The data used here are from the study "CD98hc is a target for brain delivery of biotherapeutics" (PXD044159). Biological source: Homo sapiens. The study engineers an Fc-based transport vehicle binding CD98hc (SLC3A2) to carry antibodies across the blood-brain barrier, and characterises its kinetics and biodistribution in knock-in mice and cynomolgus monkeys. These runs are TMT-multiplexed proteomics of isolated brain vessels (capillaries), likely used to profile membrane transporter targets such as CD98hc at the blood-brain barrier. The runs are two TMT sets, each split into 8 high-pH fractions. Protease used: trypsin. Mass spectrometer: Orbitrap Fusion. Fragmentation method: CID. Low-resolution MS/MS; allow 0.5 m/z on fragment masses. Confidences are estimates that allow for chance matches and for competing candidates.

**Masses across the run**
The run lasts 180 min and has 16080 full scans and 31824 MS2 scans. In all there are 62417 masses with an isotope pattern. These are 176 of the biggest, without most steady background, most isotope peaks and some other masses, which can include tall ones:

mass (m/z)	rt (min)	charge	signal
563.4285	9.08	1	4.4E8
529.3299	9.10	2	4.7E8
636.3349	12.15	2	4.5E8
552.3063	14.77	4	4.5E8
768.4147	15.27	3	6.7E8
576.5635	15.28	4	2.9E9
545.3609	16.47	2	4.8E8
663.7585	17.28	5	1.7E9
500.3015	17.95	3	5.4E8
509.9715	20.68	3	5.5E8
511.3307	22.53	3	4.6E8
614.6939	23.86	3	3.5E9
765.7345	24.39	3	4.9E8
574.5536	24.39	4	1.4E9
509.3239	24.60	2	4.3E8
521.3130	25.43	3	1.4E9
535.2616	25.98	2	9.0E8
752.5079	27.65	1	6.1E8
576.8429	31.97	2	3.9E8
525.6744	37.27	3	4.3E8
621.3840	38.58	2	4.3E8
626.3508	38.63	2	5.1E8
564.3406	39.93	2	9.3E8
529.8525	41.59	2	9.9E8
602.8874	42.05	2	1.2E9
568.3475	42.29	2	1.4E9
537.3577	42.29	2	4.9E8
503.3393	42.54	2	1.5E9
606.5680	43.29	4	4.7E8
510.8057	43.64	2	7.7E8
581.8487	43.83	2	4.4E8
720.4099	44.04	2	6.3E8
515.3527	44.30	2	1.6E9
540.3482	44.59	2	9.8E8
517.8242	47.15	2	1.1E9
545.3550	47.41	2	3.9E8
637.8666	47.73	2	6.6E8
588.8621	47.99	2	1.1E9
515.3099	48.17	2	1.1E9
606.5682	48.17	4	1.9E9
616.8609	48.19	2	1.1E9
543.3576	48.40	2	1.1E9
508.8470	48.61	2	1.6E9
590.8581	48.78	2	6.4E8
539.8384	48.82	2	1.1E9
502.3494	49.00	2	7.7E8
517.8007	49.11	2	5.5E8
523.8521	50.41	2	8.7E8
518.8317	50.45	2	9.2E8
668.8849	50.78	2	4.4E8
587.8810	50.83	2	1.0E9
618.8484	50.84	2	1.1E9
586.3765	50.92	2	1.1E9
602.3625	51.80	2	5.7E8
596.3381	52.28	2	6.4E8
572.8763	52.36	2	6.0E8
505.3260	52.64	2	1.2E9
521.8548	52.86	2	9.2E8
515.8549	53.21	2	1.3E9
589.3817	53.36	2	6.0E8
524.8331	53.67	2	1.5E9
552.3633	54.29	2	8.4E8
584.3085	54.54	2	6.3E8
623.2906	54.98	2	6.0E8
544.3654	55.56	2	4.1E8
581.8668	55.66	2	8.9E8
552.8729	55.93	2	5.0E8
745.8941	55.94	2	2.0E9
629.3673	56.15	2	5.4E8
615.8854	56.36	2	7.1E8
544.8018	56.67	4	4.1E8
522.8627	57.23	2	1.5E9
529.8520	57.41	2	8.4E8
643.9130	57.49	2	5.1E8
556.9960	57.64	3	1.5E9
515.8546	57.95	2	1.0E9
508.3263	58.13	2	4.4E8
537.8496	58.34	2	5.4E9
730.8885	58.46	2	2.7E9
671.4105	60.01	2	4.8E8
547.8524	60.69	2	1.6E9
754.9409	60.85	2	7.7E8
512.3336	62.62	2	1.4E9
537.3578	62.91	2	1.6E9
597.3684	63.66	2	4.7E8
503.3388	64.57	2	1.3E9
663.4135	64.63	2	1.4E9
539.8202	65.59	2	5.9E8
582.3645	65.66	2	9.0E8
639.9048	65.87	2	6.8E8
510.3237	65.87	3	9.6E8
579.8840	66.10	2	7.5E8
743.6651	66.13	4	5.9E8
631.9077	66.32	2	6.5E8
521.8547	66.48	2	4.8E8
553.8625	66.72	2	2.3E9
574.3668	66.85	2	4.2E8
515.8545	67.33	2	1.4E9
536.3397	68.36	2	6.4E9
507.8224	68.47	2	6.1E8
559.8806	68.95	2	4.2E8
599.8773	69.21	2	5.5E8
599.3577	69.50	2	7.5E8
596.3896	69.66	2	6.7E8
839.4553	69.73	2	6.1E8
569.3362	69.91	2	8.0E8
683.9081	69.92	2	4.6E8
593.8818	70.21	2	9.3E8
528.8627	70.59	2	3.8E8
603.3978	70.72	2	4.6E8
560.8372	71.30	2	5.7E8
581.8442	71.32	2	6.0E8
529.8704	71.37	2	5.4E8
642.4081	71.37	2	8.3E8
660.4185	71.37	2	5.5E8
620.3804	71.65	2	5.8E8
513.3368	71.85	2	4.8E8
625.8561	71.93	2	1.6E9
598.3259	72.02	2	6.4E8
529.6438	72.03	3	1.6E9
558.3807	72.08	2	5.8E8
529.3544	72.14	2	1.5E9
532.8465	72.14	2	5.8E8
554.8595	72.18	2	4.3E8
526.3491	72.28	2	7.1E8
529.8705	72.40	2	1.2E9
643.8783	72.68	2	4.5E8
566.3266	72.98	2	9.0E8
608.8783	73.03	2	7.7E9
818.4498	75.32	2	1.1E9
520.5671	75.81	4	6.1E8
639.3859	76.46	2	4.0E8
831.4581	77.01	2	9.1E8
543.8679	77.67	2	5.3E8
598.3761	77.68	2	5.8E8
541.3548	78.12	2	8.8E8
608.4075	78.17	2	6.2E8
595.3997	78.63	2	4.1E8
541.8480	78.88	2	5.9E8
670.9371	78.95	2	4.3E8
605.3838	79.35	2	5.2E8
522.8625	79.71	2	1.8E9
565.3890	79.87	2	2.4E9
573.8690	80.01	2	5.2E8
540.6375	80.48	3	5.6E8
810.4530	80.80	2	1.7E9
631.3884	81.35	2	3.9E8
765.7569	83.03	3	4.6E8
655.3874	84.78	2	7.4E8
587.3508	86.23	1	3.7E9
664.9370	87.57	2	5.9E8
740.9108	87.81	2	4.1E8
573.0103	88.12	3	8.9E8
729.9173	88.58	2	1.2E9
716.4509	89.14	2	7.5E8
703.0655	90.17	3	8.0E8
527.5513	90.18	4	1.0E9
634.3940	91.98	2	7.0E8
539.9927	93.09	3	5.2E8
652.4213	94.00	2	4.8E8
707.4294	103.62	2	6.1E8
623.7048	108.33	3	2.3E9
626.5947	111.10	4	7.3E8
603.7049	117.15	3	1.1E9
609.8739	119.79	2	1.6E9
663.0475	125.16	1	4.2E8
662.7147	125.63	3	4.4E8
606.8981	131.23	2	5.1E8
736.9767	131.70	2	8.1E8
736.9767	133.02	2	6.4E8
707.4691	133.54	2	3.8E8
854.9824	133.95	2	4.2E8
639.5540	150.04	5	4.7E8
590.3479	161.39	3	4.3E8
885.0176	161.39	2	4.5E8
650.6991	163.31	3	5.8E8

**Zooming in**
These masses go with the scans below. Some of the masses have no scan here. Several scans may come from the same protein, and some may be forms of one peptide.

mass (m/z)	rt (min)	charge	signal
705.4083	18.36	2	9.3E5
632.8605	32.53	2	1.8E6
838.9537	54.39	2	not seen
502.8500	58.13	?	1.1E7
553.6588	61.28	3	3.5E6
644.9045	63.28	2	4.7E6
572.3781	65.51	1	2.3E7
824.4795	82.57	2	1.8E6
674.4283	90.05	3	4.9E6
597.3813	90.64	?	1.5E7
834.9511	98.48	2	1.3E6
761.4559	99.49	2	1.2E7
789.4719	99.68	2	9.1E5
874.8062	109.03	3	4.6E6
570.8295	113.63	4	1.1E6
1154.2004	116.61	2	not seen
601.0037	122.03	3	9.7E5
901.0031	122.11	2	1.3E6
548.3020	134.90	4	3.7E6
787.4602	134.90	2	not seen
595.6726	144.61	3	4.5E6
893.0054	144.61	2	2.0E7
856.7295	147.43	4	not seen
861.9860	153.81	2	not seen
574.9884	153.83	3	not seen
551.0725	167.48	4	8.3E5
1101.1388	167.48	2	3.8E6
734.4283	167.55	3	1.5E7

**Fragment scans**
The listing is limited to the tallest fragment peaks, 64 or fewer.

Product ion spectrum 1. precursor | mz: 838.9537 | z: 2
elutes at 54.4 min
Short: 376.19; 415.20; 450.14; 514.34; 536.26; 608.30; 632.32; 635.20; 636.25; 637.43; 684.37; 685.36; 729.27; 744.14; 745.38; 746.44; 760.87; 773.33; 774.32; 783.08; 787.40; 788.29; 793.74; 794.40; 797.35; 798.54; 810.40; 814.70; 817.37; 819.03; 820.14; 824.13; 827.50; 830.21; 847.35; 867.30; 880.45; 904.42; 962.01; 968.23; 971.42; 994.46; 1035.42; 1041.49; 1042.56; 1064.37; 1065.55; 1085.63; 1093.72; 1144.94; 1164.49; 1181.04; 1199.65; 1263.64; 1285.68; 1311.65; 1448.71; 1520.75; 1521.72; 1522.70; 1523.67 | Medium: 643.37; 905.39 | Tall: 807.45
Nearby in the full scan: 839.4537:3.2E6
Fragment matches: {"376.19": "y1+", "536.26": "y2+", "807.45": "y5+", "904.42": "y6+", "1041.49": "y7+", "636.25": "b3+", "773.33": "b4+", "1042.56": "b7+", "608.30": "a3+"}
Best match: [TMT6plex]-YGWHPATVC[Carbamidomethyl]K[TMT6plex]
Probability: 99%
From: Mothers against decapentaplegic homolog 2 (SMAD2, Q15796) (or a close relative)

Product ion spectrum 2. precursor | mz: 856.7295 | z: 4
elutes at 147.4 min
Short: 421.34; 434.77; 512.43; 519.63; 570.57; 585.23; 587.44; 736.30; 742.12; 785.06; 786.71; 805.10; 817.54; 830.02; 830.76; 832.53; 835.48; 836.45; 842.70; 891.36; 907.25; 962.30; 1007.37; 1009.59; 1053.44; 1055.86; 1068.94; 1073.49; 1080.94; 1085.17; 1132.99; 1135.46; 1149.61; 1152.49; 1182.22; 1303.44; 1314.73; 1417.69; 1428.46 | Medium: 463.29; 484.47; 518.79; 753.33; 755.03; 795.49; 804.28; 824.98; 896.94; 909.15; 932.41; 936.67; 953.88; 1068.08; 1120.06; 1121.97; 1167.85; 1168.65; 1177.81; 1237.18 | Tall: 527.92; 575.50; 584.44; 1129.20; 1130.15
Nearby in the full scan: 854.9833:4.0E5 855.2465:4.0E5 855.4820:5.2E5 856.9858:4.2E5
Fragment matches: {"463.29": "y2+", "736.30": "y4+", "835.48": "y5+", "936.67": "y6+", "1073.49": "y7+", "795.49": "y13++", "1080.94": "y18++", "1129.20": "y19++", "753.33": "y19+++", "587.44": "b1+", "434.77": "b4++", "484.47": "b5++", "527.92": "b6++", "1167.85": "b7+", "584.44": "b7++", "755.03": "b10++", "953.88": "b14++", "1053.44": "b16++", "817.54": "y5-H2O+", "575.50": "b7-H2O++", "909.15": "y15++ or b13-H2O++"}
Best match: [TMT6plex]-K[TMT6plex]PALVSIPEDVVQAEAGGMHTVC[Carbamidomethyl]LSK[TMT6plex]
Probability: 99%
From: Regulator of chromosome condensation (RCC1, P18754)

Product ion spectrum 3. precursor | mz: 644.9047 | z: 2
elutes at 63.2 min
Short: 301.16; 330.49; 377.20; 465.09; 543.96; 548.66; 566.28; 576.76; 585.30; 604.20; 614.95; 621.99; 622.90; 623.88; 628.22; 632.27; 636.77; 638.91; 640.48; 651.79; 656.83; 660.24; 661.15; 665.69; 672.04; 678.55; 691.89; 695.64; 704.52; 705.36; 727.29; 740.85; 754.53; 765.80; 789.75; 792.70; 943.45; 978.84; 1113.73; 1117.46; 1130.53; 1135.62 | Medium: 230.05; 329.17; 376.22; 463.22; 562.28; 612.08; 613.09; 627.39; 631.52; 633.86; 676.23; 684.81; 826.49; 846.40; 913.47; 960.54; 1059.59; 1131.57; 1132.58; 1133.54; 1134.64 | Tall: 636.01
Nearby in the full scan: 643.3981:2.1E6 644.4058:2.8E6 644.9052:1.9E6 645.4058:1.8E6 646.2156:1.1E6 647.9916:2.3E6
Fragment matches: {"376.22": "y1+", "463.22": "y2+", "562.28": "y3+", "676.23": "y4+", "846.40": "y6+", "960.54": "y7+", "329.17": "b1+", "727.29": "b5+", "826.49": "b6+", "913.47": "b7+", "943.45": "y7-NH3+", "301.16": "a1+", "585.30": "a4+", "636.01": "parent-H2O++"}
Best match: [TMT6plex]-VNGINVSK[TMT6plex]
Probability: 99%
From: Phosphatidylinositol 3,4,5-trisphosphate-dependent Rac exchanger 2 protein (PREX2, Q70Z35)

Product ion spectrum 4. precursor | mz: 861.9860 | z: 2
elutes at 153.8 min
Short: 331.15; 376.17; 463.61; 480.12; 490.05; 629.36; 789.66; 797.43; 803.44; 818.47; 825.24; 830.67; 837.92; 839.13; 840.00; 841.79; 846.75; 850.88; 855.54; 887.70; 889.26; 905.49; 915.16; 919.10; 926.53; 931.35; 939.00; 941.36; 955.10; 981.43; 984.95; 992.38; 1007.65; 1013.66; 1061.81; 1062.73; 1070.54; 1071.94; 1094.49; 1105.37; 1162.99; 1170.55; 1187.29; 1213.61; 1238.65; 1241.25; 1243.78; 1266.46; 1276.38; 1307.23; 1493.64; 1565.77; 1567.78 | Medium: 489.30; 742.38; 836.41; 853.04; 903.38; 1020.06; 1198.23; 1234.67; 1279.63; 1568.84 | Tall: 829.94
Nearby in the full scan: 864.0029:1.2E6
Fragment matches: {"480.12": "y4+", "797.43": "y7+", "981.43": "y9+", "1094.49": "y10+", "1279.63": "y12+", "331.15": "b1+", "629.36": "b4+", "742.38": "b5+", "855.54": "b6+", "926.53": "b7+", "1013.66": "b8+", "1243.78": "b10+", "853.04": "parent-H2O++"}
Best match: [TMT6plex]-TIGQILASTEAFSR
Probability: 99%
From: Stabilin-1 (STAB1, Q9NY15)

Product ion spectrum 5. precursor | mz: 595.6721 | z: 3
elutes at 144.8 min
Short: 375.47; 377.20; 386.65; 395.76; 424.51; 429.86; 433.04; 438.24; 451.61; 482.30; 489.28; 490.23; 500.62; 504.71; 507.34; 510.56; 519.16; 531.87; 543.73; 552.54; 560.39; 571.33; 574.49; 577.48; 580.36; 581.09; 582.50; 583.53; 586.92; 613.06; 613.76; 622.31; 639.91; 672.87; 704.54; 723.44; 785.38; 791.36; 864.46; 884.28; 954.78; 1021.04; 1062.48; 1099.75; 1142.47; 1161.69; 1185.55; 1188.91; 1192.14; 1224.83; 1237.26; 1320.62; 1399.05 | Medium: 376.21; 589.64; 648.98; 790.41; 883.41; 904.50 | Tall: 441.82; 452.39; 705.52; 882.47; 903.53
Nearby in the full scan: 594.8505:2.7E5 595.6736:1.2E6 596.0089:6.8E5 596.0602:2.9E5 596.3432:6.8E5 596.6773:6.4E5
Fragment matches: {"376.21": "y1+", "507.34": "y2+", "622.31": "y3+", "785.38": "y4+", "882.47": "y5+", "441.82": "y5++", "790.41": "b5+", "395.76": "b5++", "903.53": "b6+", "452.39": "b6++", "582.50": "b8++", "639.91": "b9++", "705.52": "b10++", "864.46": "y5-H2O+", "571.33": "b3-H2O+", "377.20": "y1+ isotope", "791.36": "b5+ isotope", "883.41": "y5+ isotope", "904.50": "b6+ isotope"}
Best match: [TMT6plex]-VFISNIPYDMK[TMT6plex]
Probability: 99%
From: Myelin expression factor 2 (MYEF2, Q9P2K5)

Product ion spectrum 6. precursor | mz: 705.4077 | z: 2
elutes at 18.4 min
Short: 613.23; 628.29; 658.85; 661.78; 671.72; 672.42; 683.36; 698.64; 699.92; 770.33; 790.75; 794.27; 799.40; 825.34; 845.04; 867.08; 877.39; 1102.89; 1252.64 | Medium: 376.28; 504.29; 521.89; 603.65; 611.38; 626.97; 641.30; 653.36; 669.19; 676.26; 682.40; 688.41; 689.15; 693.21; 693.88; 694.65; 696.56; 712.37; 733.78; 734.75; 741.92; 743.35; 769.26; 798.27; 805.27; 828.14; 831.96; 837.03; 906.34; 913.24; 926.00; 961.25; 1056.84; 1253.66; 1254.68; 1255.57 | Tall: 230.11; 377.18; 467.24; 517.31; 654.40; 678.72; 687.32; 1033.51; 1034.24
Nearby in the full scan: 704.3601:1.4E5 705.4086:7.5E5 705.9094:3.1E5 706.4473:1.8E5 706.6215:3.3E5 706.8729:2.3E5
Fragment matches: {"376.28": "y1+", "504.29": "y2+", "641.30": "y3+", "712.37": "y4+", "799.40": "y5+", "1033.51": "y7+", "517.31": "y7++", "377.18": "b1+", "611.38": "b3+", "769.26": "b5+", "906.34": "b6+", "696.56": "parent-H2O++", "770.33": "b5+ isotope"}
Best match: [TMT6plex]-FPHSAHQK[TMT6plex]
Probability: 99%
From: Large ribosomal subunit protein eL14 (RPL14, P50914)

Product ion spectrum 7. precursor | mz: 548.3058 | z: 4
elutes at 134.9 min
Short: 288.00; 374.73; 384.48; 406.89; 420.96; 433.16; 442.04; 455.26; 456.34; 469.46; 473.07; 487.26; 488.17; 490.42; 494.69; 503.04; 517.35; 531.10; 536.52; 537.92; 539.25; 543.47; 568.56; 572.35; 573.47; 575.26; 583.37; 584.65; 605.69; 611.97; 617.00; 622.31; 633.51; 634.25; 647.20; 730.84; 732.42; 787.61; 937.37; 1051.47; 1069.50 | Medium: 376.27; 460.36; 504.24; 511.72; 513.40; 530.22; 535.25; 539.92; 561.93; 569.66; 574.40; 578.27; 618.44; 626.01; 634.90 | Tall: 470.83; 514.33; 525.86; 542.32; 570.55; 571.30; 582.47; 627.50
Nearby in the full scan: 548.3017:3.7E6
Fragment matches: {"376.27": "y1+", "470.83": "y7++", "514.33": "y8++", "570.55": "y9++", "627.50": "y10++", "937.37": "b7+", "525.86": "b8++", "582.47": "b9++", "626.01": "b10++"}
Best match: TFHIFYQLLSGAGEHLK[TMT6plex]
Probability: 99%
From: Myosin-10 (MYH10, P35580)

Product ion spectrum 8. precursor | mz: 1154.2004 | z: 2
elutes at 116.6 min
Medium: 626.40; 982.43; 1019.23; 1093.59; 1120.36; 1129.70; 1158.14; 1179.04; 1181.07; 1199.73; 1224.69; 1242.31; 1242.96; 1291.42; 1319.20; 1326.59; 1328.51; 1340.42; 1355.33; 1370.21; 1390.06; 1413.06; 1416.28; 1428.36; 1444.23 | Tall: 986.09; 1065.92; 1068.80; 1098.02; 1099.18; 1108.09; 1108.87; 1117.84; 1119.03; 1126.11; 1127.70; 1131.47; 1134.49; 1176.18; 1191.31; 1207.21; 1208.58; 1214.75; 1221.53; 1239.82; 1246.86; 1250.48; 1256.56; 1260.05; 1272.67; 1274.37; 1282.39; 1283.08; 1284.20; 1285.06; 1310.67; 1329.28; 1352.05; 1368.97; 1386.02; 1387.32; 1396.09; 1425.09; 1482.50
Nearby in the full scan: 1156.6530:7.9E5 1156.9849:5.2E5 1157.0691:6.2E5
Fragment matches: none made
Best match: unassigned

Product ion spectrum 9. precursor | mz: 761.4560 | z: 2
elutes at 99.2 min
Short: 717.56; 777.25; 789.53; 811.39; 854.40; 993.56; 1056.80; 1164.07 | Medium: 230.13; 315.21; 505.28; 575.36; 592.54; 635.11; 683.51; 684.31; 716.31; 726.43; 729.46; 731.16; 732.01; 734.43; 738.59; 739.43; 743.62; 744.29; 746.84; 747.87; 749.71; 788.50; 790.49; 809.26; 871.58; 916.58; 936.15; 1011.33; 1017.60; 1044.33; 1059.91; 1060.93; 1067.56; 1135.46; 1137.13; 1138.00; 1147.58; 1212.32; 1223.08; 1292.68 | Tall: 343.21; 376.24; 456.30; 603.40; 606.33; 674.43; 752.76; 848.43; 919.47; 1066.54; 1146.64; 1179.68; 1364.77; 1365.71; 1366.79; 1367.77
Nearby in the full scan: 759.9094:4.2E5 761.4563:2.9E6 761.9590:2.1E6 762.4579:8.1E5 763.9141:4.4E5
Fragment matches: {"376.24": "y1+", "505.28": "y2+", "606.33": "y3+", "734.43": "y4+", "848.43": "y5+", "919.47": "y6+", "1066.54": "y7+", "1179.68": "y8+", "343.21": "b1+", "456.30": "b2+", "603.40": "b3+", "674.43": "b4+", "788.50": "b5+", "916.58": "b6+", "1017.60": "b7+", "1146.64": "b8+", "315.21": "a1+", "575.36": "a3+", "752.76": "parent-H2O++", "789.53": "b5+ isotope", "1067.56": "y7+ isotope", "1147.58": "b8+ isotope"}
Best match: [TMT6plex]-LLFANQTEK[TMT6plex]
Probability: 99%
From: NADH-cytochrome b5 reductase 3 (CYB5R3, P00387) (or a close relative)

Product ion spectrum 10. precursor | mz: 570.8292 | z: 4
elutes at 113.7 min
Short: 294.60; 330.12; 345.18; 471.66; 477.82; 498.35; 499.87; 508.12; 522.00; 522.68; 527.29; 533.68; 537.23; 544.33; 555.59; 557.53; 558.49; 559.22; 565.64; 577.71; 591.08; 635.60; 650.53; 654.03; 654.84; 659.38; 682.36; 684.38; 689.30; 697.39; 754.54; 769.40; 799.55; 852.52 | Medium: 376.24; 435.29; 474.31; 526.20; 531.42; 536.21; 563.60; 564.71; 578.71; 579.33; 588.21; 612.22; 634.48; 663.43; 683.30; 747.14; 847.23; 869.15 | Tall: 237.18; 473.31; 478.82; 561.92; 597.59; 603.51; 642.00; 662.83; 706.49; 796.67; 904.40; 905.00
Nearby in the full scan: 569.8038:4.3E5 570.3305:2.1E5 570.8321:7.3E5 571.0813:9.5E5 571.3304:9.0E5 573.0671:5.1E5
Fragment matches: {"376.24": "y1+", "473.31": "y2+", "237.18": "y2++", "588.21": "y3+", "294.60": "y3++", "689.30": "y4+", "345.18": "y4++", "499.87": "y7++", "634.48": "y9++", "662.83": "y10++", "706.49": "y11++", "799.55": "y12++", "612.22": "b6+", "683.30": "b7+", "435.29": "b8++", "478.82": "b9++", "642.00": "b12++", "747.14": "b14++", "796.67": "b15++", "531.42": "b15+++", "847.23": "b16++", "904.40": "b17++", "603.51": "b17+++", "654.03": "y10-H2O++", "474.31": "y2+ isotope", "684.38": "b7+ isotope"}
Best match: RGDVLAAWSGIRPLVTDPK[TMT6plex]
Probability: 99%
From: Glycerol-3-phosphate dehydrogenase, mitochondrial (GPD2, P43304)

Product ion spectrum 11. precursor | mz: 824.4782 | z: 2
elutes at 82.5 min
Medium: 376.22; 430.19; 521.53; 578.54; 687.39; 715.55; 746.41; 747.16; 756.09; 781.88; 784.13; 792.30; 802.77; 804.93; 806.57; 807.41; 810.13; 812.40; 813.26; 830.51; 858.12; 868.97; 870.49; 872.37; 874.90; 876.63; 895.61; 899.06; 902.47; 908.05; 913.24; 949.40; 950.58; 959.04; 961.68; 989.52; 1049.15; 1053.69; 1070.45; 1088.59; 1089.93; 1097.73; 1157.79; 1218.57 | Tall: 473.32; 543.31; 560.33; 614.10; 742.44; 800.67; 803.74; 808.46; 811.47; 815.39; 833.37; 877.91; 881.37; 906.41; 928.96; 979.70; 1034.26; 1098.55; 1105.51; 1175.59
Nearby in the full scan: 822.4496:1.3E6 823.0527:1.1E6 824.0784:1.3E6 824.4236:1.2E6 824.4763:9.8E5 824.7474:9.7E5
Fragment matches: {"376.22": "y1+", "473.32": "y2+", "560.33": "y3+", "746.41": "y5+", "906.41": "y6+", "1105.51": "y8+", "1218.57": "y9+", "430.19": "b2+", "543.31": "b3+", "742.44": "b5+", "902.47": "b6+", "989.52": "b7+", "1088.59": "b8+", "1175.59": "b9+", "1070.45": "b8-H2O+", "815.39": "parent-H2O++"}
Best match: [TMT6plex]-SLLAQC[Carbamidomethyl]SVSPK[TMT6plex]
Probability: 99%
From: Stabilin-1 (STAB1, Q9NY15)

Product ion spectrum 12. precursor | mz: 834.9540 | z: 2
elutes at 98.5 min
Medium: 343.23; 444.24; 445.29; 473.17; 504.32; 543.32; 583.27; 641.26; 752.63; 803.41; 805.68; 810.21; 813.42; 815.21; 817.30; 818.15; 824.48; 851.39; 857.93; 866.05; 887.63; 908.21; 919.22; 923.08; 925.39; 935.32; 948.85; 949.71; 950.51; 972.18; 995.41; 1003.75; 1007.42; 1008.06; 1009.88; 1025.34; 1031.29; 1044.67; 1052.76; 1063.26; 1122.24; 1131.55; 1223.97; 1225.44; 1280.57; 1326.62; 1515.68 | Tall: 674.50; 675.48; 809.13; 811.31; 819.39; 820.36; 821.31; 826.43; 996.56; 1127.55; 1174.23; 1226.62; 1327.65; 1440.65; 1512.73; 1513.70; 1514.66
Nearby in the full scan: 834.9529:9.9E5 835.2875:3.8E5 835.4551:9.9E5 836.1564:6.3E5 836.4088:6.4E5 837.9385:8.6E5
Fragment matches: {"504.32": "y5+", "995.41": "y9+", "1225.44": "y11+", "1326.62": "y12+", "343.23": "b1+", "444.24": "b2+", "543.32": "b3+", "674.50": "b4+", "819.39": "b5-H2O+", "820.36": "b5-H2O+ isotope"}
Best match: [TMT6plex]-LTVMYSQINGASR
Probability: 98%
From: E3 ubiquitin/ISG15 ligase TRIM25 (TRIM25, Q14258)

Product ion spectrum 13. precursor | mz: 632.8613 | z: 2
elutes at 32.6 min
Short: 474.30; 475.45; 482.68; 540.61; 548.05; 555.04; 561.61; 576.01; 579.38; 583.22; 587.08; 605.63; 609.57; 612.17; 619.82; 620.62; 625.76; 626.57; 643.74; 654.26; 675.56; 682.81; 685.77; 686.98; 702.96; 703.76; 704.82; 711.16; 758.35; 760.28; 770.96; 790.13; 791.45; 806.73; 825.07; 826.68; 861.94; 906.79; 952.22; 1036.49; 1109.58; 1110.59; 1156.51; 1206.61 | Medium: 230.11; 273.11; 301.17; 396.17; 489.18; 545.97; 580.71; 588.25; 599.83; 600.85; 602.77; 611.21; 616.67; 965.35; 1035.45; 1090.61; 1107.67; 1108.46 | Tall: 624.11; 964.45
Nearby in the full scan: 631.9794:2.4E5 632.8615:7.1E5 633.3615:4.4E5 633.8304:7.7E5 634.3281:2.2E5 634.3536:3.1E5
Fragment matches: {"474.30": "y3+", "611.21": "y4+", "964.45": "y8+", "482.68": "y8++", "301.17": "b1+", "583.22": "b4+", "654.26": "b5+", "791.45": "b6+", "396.17": "b6++", "489.18": "b7++", "1090.61": "b8+", "545.97": "b8++", "273.11": "a1+", "624.11": "parent-H2O++", "612.17": "y4+ isotope", "965.35": "y8+ isotope"}
Best match: [TMT6plex]-APGQAHWLR
Probability: 95%
From: Ephrin type-B receptor 4 (EPHB4, P54760)

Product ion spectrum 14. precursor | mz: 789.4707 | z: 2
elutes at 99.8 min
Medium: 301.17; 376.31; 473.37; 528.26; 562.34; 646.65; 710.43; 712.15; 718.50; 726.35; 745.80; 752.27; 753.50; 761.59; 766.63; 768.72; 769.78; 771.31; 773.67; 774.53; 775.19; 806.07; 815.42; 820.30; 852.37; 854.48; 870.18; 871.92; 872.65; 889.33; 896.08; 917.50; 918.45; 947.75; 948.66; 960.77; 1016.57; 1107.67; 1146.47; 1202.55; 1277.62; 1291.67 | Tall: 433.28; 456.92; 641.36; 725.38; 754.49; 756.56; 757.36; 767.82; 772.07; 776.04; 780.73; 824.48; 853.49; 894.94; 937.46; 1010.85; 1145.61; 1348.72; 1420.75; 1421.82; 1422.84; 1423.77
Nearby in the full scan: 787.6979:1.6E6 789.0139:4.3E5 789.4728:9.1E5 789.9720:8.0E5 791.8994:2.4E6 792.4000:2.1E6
Fragment matches: {"376.31": "y1+", "433.28": "y2+", "562.34": "y3+", "725.38": "y4+", "824.48": "y5+", "937.46": "y6+", "1107.67": "y8+", "1291.67": "y10+", "646.65": "y10++", "528.26": "b4+", "641.36": "b5+", "754.49": "b6+", "853.49": "b7+", "1016.57": "b8+", "1145.61": "b9+", "1202.55": "b10+", "780.73": "parent-H2O++", "726.35": "y4+ isotope", "854.48": "b7+ isotope", "1146.47": "b9+ isotope"}
Best match: [TMT6plex]-GPSGLLVYQ[Deamidated]GK[TMT6plex]
Probability: 99%
From: NADH-cytochrome b5 reductase 3 (CYB5R3, P00387)

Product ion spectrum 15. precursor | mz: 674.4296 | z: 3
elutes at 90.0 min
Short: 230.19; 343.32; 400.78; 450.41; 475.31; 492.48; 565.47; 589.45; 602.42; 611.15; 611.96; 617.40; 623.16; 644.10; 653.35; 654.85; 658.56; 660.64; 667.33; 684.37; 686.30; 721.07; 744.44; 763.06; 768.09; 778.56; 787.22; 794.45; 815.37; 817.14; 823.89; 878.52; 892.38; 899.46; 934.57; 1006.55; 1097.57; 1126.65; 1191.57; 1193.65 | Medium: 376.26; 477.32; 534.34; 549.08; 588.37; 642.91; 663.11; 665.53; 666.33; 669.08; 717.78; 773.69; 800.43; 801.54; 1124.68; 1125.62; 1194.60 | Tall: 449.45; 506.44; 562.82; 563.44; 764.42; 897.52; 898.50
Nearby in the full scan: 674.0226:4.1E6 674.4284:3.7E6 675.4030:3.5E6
Fragment matches: {"376.26": "y1+", "475.31": "y2+", "588.37": "y3+", "800.43": "y5+", "400.78": "y5++", "823.89": "b11++", "602.42": "b7-H2O++", "658.56": "a2+", "449.45": "y6++ or b4++", "562.82": "y8++ or b6++", "717.78": "y11++ or b9++", "897.52": "y6+ or b4+", "1124.68": "y8+ or b6+"}
Best match: [TMT6plex]-K[TMT6plex]VPNNIPPDIVK[TMT6plex]
Probability: 99%
From: Leucine-rich repeat-containing protein 17 (LRRC17, Q8N6Y2)

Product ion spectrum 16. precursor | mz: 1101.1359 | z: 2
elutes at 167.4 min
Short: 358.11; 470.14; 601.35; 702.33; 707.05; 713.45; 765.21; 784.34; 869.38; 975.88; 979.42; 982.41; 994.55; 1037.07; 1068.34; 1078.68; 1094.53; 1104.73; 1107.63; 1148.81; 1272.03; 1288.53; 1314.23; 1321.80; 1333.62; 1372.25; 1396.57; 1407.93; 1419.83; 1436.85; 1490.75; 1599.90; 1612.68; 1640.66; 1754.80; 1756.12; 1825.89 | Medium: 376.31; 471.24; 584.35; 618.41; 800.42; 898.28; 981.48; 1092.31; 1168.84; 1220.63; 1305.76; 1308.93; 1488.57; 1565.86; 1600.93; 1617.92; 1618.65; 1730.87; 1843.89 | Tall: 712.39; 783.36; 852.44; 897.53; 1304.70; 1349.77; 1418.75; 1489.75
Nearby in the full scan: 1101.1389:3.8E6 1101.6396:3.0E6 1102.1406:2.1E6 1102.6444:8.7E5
Fragment matches: {"376.31": "y1+", "618.41": "y4+", "852.44": "y6+", "981.48": "y7+", "1094.53": "y8+", "1304.70": "y10+", "1418.75": "y11+", "1489.75": "y12+", "1617.92": "y13+", "1730.87": "y14+", "1843.89": "y15+", "358.11": "b1+", "471.24": "b2+", "584.35": "b3+", "712.39": "b4+", "783.36": "b5+", "897.53": "b6+", "994.55": "b7+", "1107.63": "b8+", "1220.63": "b9+", "1349.77": "b10+", "1436.85": "b11+", "1754.80": "b14+", "1825.89": "b15+", "601.35": "y4-NH3+", "1599.90": "y13-H2O+", "800.42": "y13-H2O++", "1565.86": "b12-H2O+", "1321.80": "a10+", "1092.31": "parent-H2O++", "713.45": "b4+ isotope", "784.34": "b5+ isotope", "982.41": "y7+ isotope", "1305.76": "y10+ isotope", "1490.75": "y12+ isotope"}
Best match: [TMT6plex]-QLLQANPILESFGNAK[TMT6plex]
Probability: 99%
From: Myosin-10 (MYH10, P35580)

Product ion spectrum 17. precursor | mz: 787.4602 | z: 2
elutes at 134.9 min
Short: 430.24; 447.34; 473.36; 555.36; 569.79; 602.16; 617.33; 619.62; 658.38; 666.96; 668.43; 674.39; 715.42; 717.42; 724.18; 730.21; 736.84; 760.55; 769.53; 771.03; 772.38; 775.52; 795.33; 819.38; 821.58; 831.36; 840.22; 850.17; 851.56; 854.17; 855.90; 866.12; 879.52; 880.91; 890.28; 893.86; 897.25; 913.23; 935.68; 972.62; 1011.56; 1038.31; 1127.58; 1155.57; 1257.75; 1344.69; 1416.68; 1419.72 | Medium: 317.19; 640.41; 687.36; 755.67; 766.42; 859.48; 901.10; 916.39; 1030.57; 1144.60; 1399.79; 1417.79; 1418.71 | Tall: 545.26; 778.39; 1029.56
Fragment matches: {"658.38": "y6+", "772.38": "y7+", "859.48": "y8+", "972.62": "y9+", "1029.56": "y10+", "1144.60": "y11+", "1257.75": "y12+", "317.19": "b1+", "430.24": "b2+", "602.16": "b4+", "715.42": "b5+", "916.39": "b7+", "1399.79": "b12+", "640.41": "y6-H2O+", "1127.58": "y11-NH3+", "1155.57": "b10-H2O+", "687.36": "a5+", "545.26": "b3+ or y5+", "778.39": "parent-H2O++", "1030.57": "y10+ isotope"}
Best match: [TMT6plex]-SLDGISNIGSIIR
Probability: 99%
From: Phospholipid scramblase 4 (PLSCR4, Q9NRQ2)

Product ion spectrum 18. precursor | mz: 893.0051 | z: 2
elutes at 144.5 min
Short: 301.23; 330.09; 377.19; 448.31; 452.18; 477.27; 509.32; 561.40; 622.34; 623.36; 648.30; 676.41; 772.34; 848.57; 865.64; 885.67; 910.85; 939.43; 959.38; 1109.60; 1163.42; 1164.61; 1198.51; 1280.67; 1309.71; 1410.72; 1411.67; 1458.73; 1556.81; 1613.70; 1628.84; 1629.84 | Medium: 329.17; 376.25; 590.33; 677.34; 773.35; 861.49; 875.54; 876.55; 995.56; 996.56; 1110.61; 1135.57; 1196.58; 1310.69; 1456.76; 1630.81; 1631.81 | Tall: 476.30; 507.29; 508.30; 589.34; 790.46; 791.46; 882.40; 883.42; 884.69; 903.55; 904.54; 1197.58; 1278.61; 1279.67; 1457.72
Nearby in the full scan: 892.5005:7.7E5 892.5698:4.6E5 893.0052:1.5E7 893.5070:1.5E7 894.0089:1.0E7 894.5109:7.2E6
Same neutral mass as scan 5, at another charge and at about the same time. The peaks in common include that scan's b5+, b6+, y1+, y2+, y3+ and y5+.
Fragment matches: {"376.25": "y1+", "507.29": "y2+", "622.34": "y3+", "882.40": "y5+", "995.56": "y6+", "1109.60": "y7+", "1196.58": "y8+", "1309.71": "y9+", "1456.76": "y10+", "329.17": "b1+", "476.30": "b2+", "589.34": "b3+", "676.41": "b4+", "790.46": "b5+", "903.55": "b6+", "1278.61": "b9+", "772.34": "b5-H2O+", "773.35": "b5-NH3+", "301.23": "a1+", "448.31": "a2+", "561.40": "a3+", "648.30": "a4+", "875.54": "a6+", "1135.57": "a8+", "377.19": "y1+ isotope", "477.27": "b2+ isotope", "508.30": "y2+ isotope", "590.33": "b3+ isotope"}
Best match: [TMT6plex]-VFISNIPYDMK[TMT6plex]
Probability: 99%
From: Myelin expression factor 2 (MYEF2, Q9P2K5)

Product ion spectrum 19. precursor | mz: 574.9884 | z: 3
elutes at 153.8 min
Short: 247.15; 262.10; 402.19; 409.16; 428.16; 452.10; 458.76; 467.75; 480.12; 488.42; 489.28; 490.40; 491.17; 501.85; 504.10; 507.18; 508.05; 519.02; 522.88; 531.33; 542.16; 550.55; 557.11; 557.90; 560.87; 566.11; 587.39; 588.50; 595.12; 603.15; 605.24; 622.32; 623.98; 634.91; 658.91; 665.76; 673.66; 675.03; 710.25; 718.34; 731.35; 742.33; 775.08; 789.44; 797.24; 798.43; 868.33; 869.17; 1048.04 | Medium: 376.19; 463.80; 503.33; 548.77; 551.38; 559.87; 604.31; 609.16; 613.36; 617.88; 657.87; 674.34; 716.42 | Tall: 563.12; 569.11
Same neutral mass as scan 4, at another charge and at about the same time. Shared peaks include that scan's b5+, y4+ and y7+.
Fragment matches: {"262.10": "y2+", "409.16": "y3+", "480.12": "y4+", "609.16": "y5+", "710.25": "y6+", "797.24": "y7+", "868.33": "y8+", "742.33": "b5+", "463.80": "b7++", "622.32": "b10++", "657.87": "b11++", "731.35": "b12++", "775.08": "b13++", "548.77": "b9-H2O++", "613.36": "b10-H2O++", "569.11": "parent-H2O+++", "798.43": "y7+ isotope", "869.17": "y8+ isotope"}
Best match: [TMT6plex]-TIGQILASTEAFSR
Probability: 90%
From: Stabilin-1 (STAB1, Q9NY15)

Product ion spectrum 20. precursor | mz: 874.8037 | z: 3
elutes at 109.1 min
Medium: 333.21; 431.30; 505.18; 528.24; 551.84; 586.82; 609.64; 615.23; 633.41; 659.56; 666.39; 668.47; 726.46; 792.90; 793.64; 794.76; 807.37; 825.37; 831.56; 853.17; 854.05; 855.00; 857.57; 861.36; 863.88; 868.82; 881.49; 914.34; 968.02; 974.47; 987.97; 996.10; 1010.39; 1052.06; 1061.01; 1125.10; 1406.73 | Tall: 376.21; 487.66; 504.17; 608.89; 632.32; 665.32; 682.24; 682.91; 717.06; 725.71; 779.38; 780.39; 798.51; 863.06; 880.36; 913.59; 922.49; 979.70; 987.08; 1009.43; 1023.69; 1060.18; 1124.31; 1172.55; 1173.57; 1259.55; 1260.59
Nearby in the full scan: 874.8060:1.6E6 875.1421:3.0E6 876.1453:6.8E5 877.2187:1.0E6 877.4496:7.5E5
Fragment matches: {"376.21": "y1+", "504.17": "y2+", "632.32": "y3+", "779.38": "y4+", "880.36": "y5+", "1009.43": "y6+", "1172.55": "y7+", "586.82": "y7++", "1259.55": "y8+", "1406.73": "y9+", "825.37": "y11++", "979.70": "y14++", "528.24": "b3+", "665.32": "b4+", "333.21": "b4++", "861.36": "b6+", "431.30": "b6++", "974.47": "b7+", "487.66": "b7++", "551.84": "b8++", "608.89": "b9++", "682.24": "b10++", "725.71": "b11++", "807.37": "b12++", "922.49": "b14++", "996.10": "b15++", "1060.18": "b16++", "1124.31": "b17++", "798.51": "b12-H2O++", "863.06": "b13-H2O++", "913.59": "b14-H2O++", "987.08": "b15-H2O++", "868.82": "parent-H2O+++", "505.18": "y2+ isotope", "633.41": "y3+ isotope", "666.39": "b4+ isotope", "1010.39": "y6+ isotope"}
Best match: [TMT6plex]-NLAHPVIQNFSYETFQQK[TMT6plex]
Probability: 99%
From: Telomeric repeat-binding factor 2 (TERF2, Q15554)

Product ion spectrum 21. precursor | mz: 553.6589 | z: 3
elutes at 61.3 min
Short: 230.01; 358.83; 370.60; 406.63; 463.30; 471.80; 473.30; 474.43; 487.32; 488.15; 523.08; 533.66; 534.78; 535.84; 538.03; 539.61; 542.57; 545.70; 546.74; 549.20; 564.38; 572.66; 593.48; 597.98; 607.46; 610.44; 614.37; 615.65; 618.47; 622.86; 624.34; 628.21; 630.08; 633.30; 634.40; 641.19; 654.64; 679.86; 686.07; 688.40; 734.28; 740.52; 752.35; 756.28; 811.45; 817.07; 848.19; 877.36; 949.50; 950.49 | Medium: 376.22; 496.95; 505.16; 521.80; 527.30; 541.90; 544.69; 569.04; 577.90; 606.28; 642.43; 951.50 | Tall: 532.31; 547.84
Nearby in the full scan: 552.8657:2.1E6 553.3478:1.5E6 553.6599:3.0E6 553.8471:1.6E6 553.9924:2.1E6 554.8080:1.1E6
Compared with scan 9, this peptide measures about 137.06 Da heavier. The peaks in common include scan 9's y1+, y2+, y3+ and y4+. Shifted by that mass: that scan's b2+ to 593.48 (b3+ here), b3+ to 740.52 (b4+ here), b4+ to 811.45 (b5+ here).
Fragment matches: {"376.22": "y1+", "505.16": "y2+", "606.28": "y3+", "734.28": "y4+", "593.48": "b3+", "740.52": "b4+", "811.45": "b5+", "463.30": "b6++", "527.30": "b7++", "577.90": "b8++", "642.43": "b9++", "569.04": "b8-H2O++", "547.84": "parent-H2O+++", "607.46": "y3+ isotope"}
Best match: [TMT6plex]-HLLFANQTEK[TMT6plex]
Probability: 99%
From: NADH-cytochrome b5 reductase 3 (CYB5R3, P00387)

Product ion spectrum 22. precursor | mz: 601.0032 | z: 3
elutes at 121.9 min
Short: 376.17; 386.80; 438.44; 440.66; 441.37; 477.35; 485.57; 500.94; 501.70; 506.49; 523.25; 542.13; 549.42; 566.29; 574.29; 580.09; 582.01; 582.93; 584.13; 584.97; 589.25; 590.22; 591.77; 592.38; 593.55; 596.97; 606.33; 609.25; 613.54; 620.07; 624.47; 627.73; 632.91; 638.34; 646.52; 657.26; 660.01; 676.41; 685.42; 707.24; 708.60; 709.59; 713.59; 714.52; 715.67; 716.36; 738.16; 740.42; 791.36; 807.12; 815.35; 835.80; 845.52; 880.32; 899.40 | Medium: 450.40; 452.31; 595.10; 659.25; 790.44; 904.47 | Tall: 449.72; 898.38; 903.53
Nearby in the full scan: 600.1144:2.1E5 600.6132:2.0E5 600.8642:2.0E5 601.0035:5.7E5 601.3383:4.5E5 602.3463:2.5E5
Against scan 18, the neutral mass is about 15.99 Da heavier. Recurring here: that scan's b3+, b4+, b5+, b6+ and y1+. Shifted by that mass: scan 18's y2+ to 523.25, y3+ to 638.34, y5+ to 898.38.
Fragment matches: {"376.17": "y1+", "523.25": "y2+", "638.34": "y3+", "898.38": "y5+", "449.72": "y5++", "589.25": "b3+", "676.41": "b4+", "790.44": "b5+", "903.53": "b6+", "452.31": "b6++", "595.10": "parent-H2O+++", "791.36": "b5+ isotope", "899.40": "y5+ isotope", "904.47": "b6+ isotope"}
Best match: [TMT6plex]-VFISNIPYDM[Oxidation]K[TMT6plex]
Probability: 99%
From: Myelin expression factor 2 (MYEF2, Q9P2K5)

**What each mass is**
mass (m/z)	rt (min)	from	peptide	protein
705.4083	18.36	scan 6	[TMT6plex]-FPHSAHQK[TMT6plex]	RPL14
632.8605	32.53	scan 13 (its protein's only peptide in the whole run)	[TMT6plex]-APGQAHWLR	EPHB4 (rests on one peptide)
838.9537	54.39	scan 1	[TMT6plex]-YGWHPATVC[Carbamidomethyl]K[TMT6plex]	SMAD2 (or a close relative)
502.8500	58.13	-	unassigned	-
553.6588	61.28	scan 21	[TMT6plex]-HLLFANQTEK[TMT6plex]	CYB5R3
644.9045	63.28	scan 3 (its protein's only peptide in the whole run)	[TMT6plex]-VNGINVSK[TMT6plex]	PREX2 (rests on one peptide)
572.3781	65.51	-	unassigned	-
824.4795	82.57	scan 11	[TMT6plex]-SLLAQC[Carbamidomethyl]SVSPK[TMT6plex]	STAB1
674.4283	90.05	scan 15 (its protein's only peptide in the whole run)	[TMT6plex]-K[TMT6plex]VPNNIPPDIVK[TMT6plex]	LRRC17 (rests on one peptide)
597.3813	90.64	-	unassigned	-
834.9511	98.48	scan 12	[TMT6plex]-LTVMYSQINGASR	TRIM25
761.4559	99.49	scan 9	[TMT6plex]-LLFANQTEK[TMT6plex]	CYB5R3 (or a close relative)
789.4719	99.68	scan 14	[TMT6plex]-GPSGLLVYQ[Deamidated]GK[TMT6plex]	CYB5R3
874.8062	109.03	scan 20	[TMT6plex]-NLAHPVIQNFSYETFQQK[TMT6plex]	TERF2
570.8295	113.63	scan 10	RGDVLAAWSGIRPLVTDPK[TMT6plex]	GPD2
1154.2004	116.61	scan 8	unassigned	-
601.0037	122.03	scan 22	[TMT6plex]-VFISNIPYDM[Oxidation]K[TMT6plex]	MYEF2
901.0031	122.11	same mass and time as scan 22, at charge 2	[TMT6plex]-VFISNIPYDM[Oxidation]K[TMT6plex]	MYEF2
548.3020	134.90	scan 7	TFHIFYQLLSGAGEHLK[TMT6plex]	MYH10
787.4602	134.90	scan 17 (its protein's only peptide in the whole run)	[TMT6plex]-SLDGISNIGSIIR	PLSCR4 (rests on one peptide)
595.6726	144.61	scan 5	[TMT6plex]-VFISNIPYDMK[TMT6plex]	MYEF2
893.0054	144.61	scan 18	[TMT6plex]-VFISNIPYDMK[TMT6plex]	MYEF2
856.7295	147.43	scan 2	[TMT6plex]-K[TMT6plex]PALVSIPEDVVQAEAGGMHTVC[Carbamidomethyl]LSK[TMT6plex]	RCC1
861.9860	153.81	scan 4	[TMT6plex]-TIGQILASTEAFSR	STAB1
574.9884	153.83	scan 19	[TMT6plex]-TIGQILASTEAFSR	STAB1
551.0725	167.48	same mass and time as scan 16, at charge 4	[TMT6plex]-QLLQANPILESFGNAK[TMT6plex]	MYH10
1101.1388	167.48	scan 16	[TMT6plex]-QLLQANPILESFGNAK[TMT6plex]	MYH10
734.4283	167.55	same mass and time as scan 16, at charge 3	[TMT6plex]-QLLQANPILESFGNAK[TMT6plex]	MYH10

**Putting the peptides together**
- Scans 4, 11 and 19: 2 peptides of Stabilin-1 (STAB1, Q9NY15). These scans cover residues 242-252 and 508-521 of its 2570 residues.
- Scans 7 and 16: 2 peptides of Myosin-10 (MYH10, P35580). These scans cover residues 217-232 and 280-296 of its 1976 residues.
- Scans 9, 14 and 21: 3 peptides of NADH-cytochrome b5 reductase 3 (CYB5R3, P00387). These scans cover residues 144-154 and 205-214 of its 301 residues. 1 of the peptides could also come from a close relative.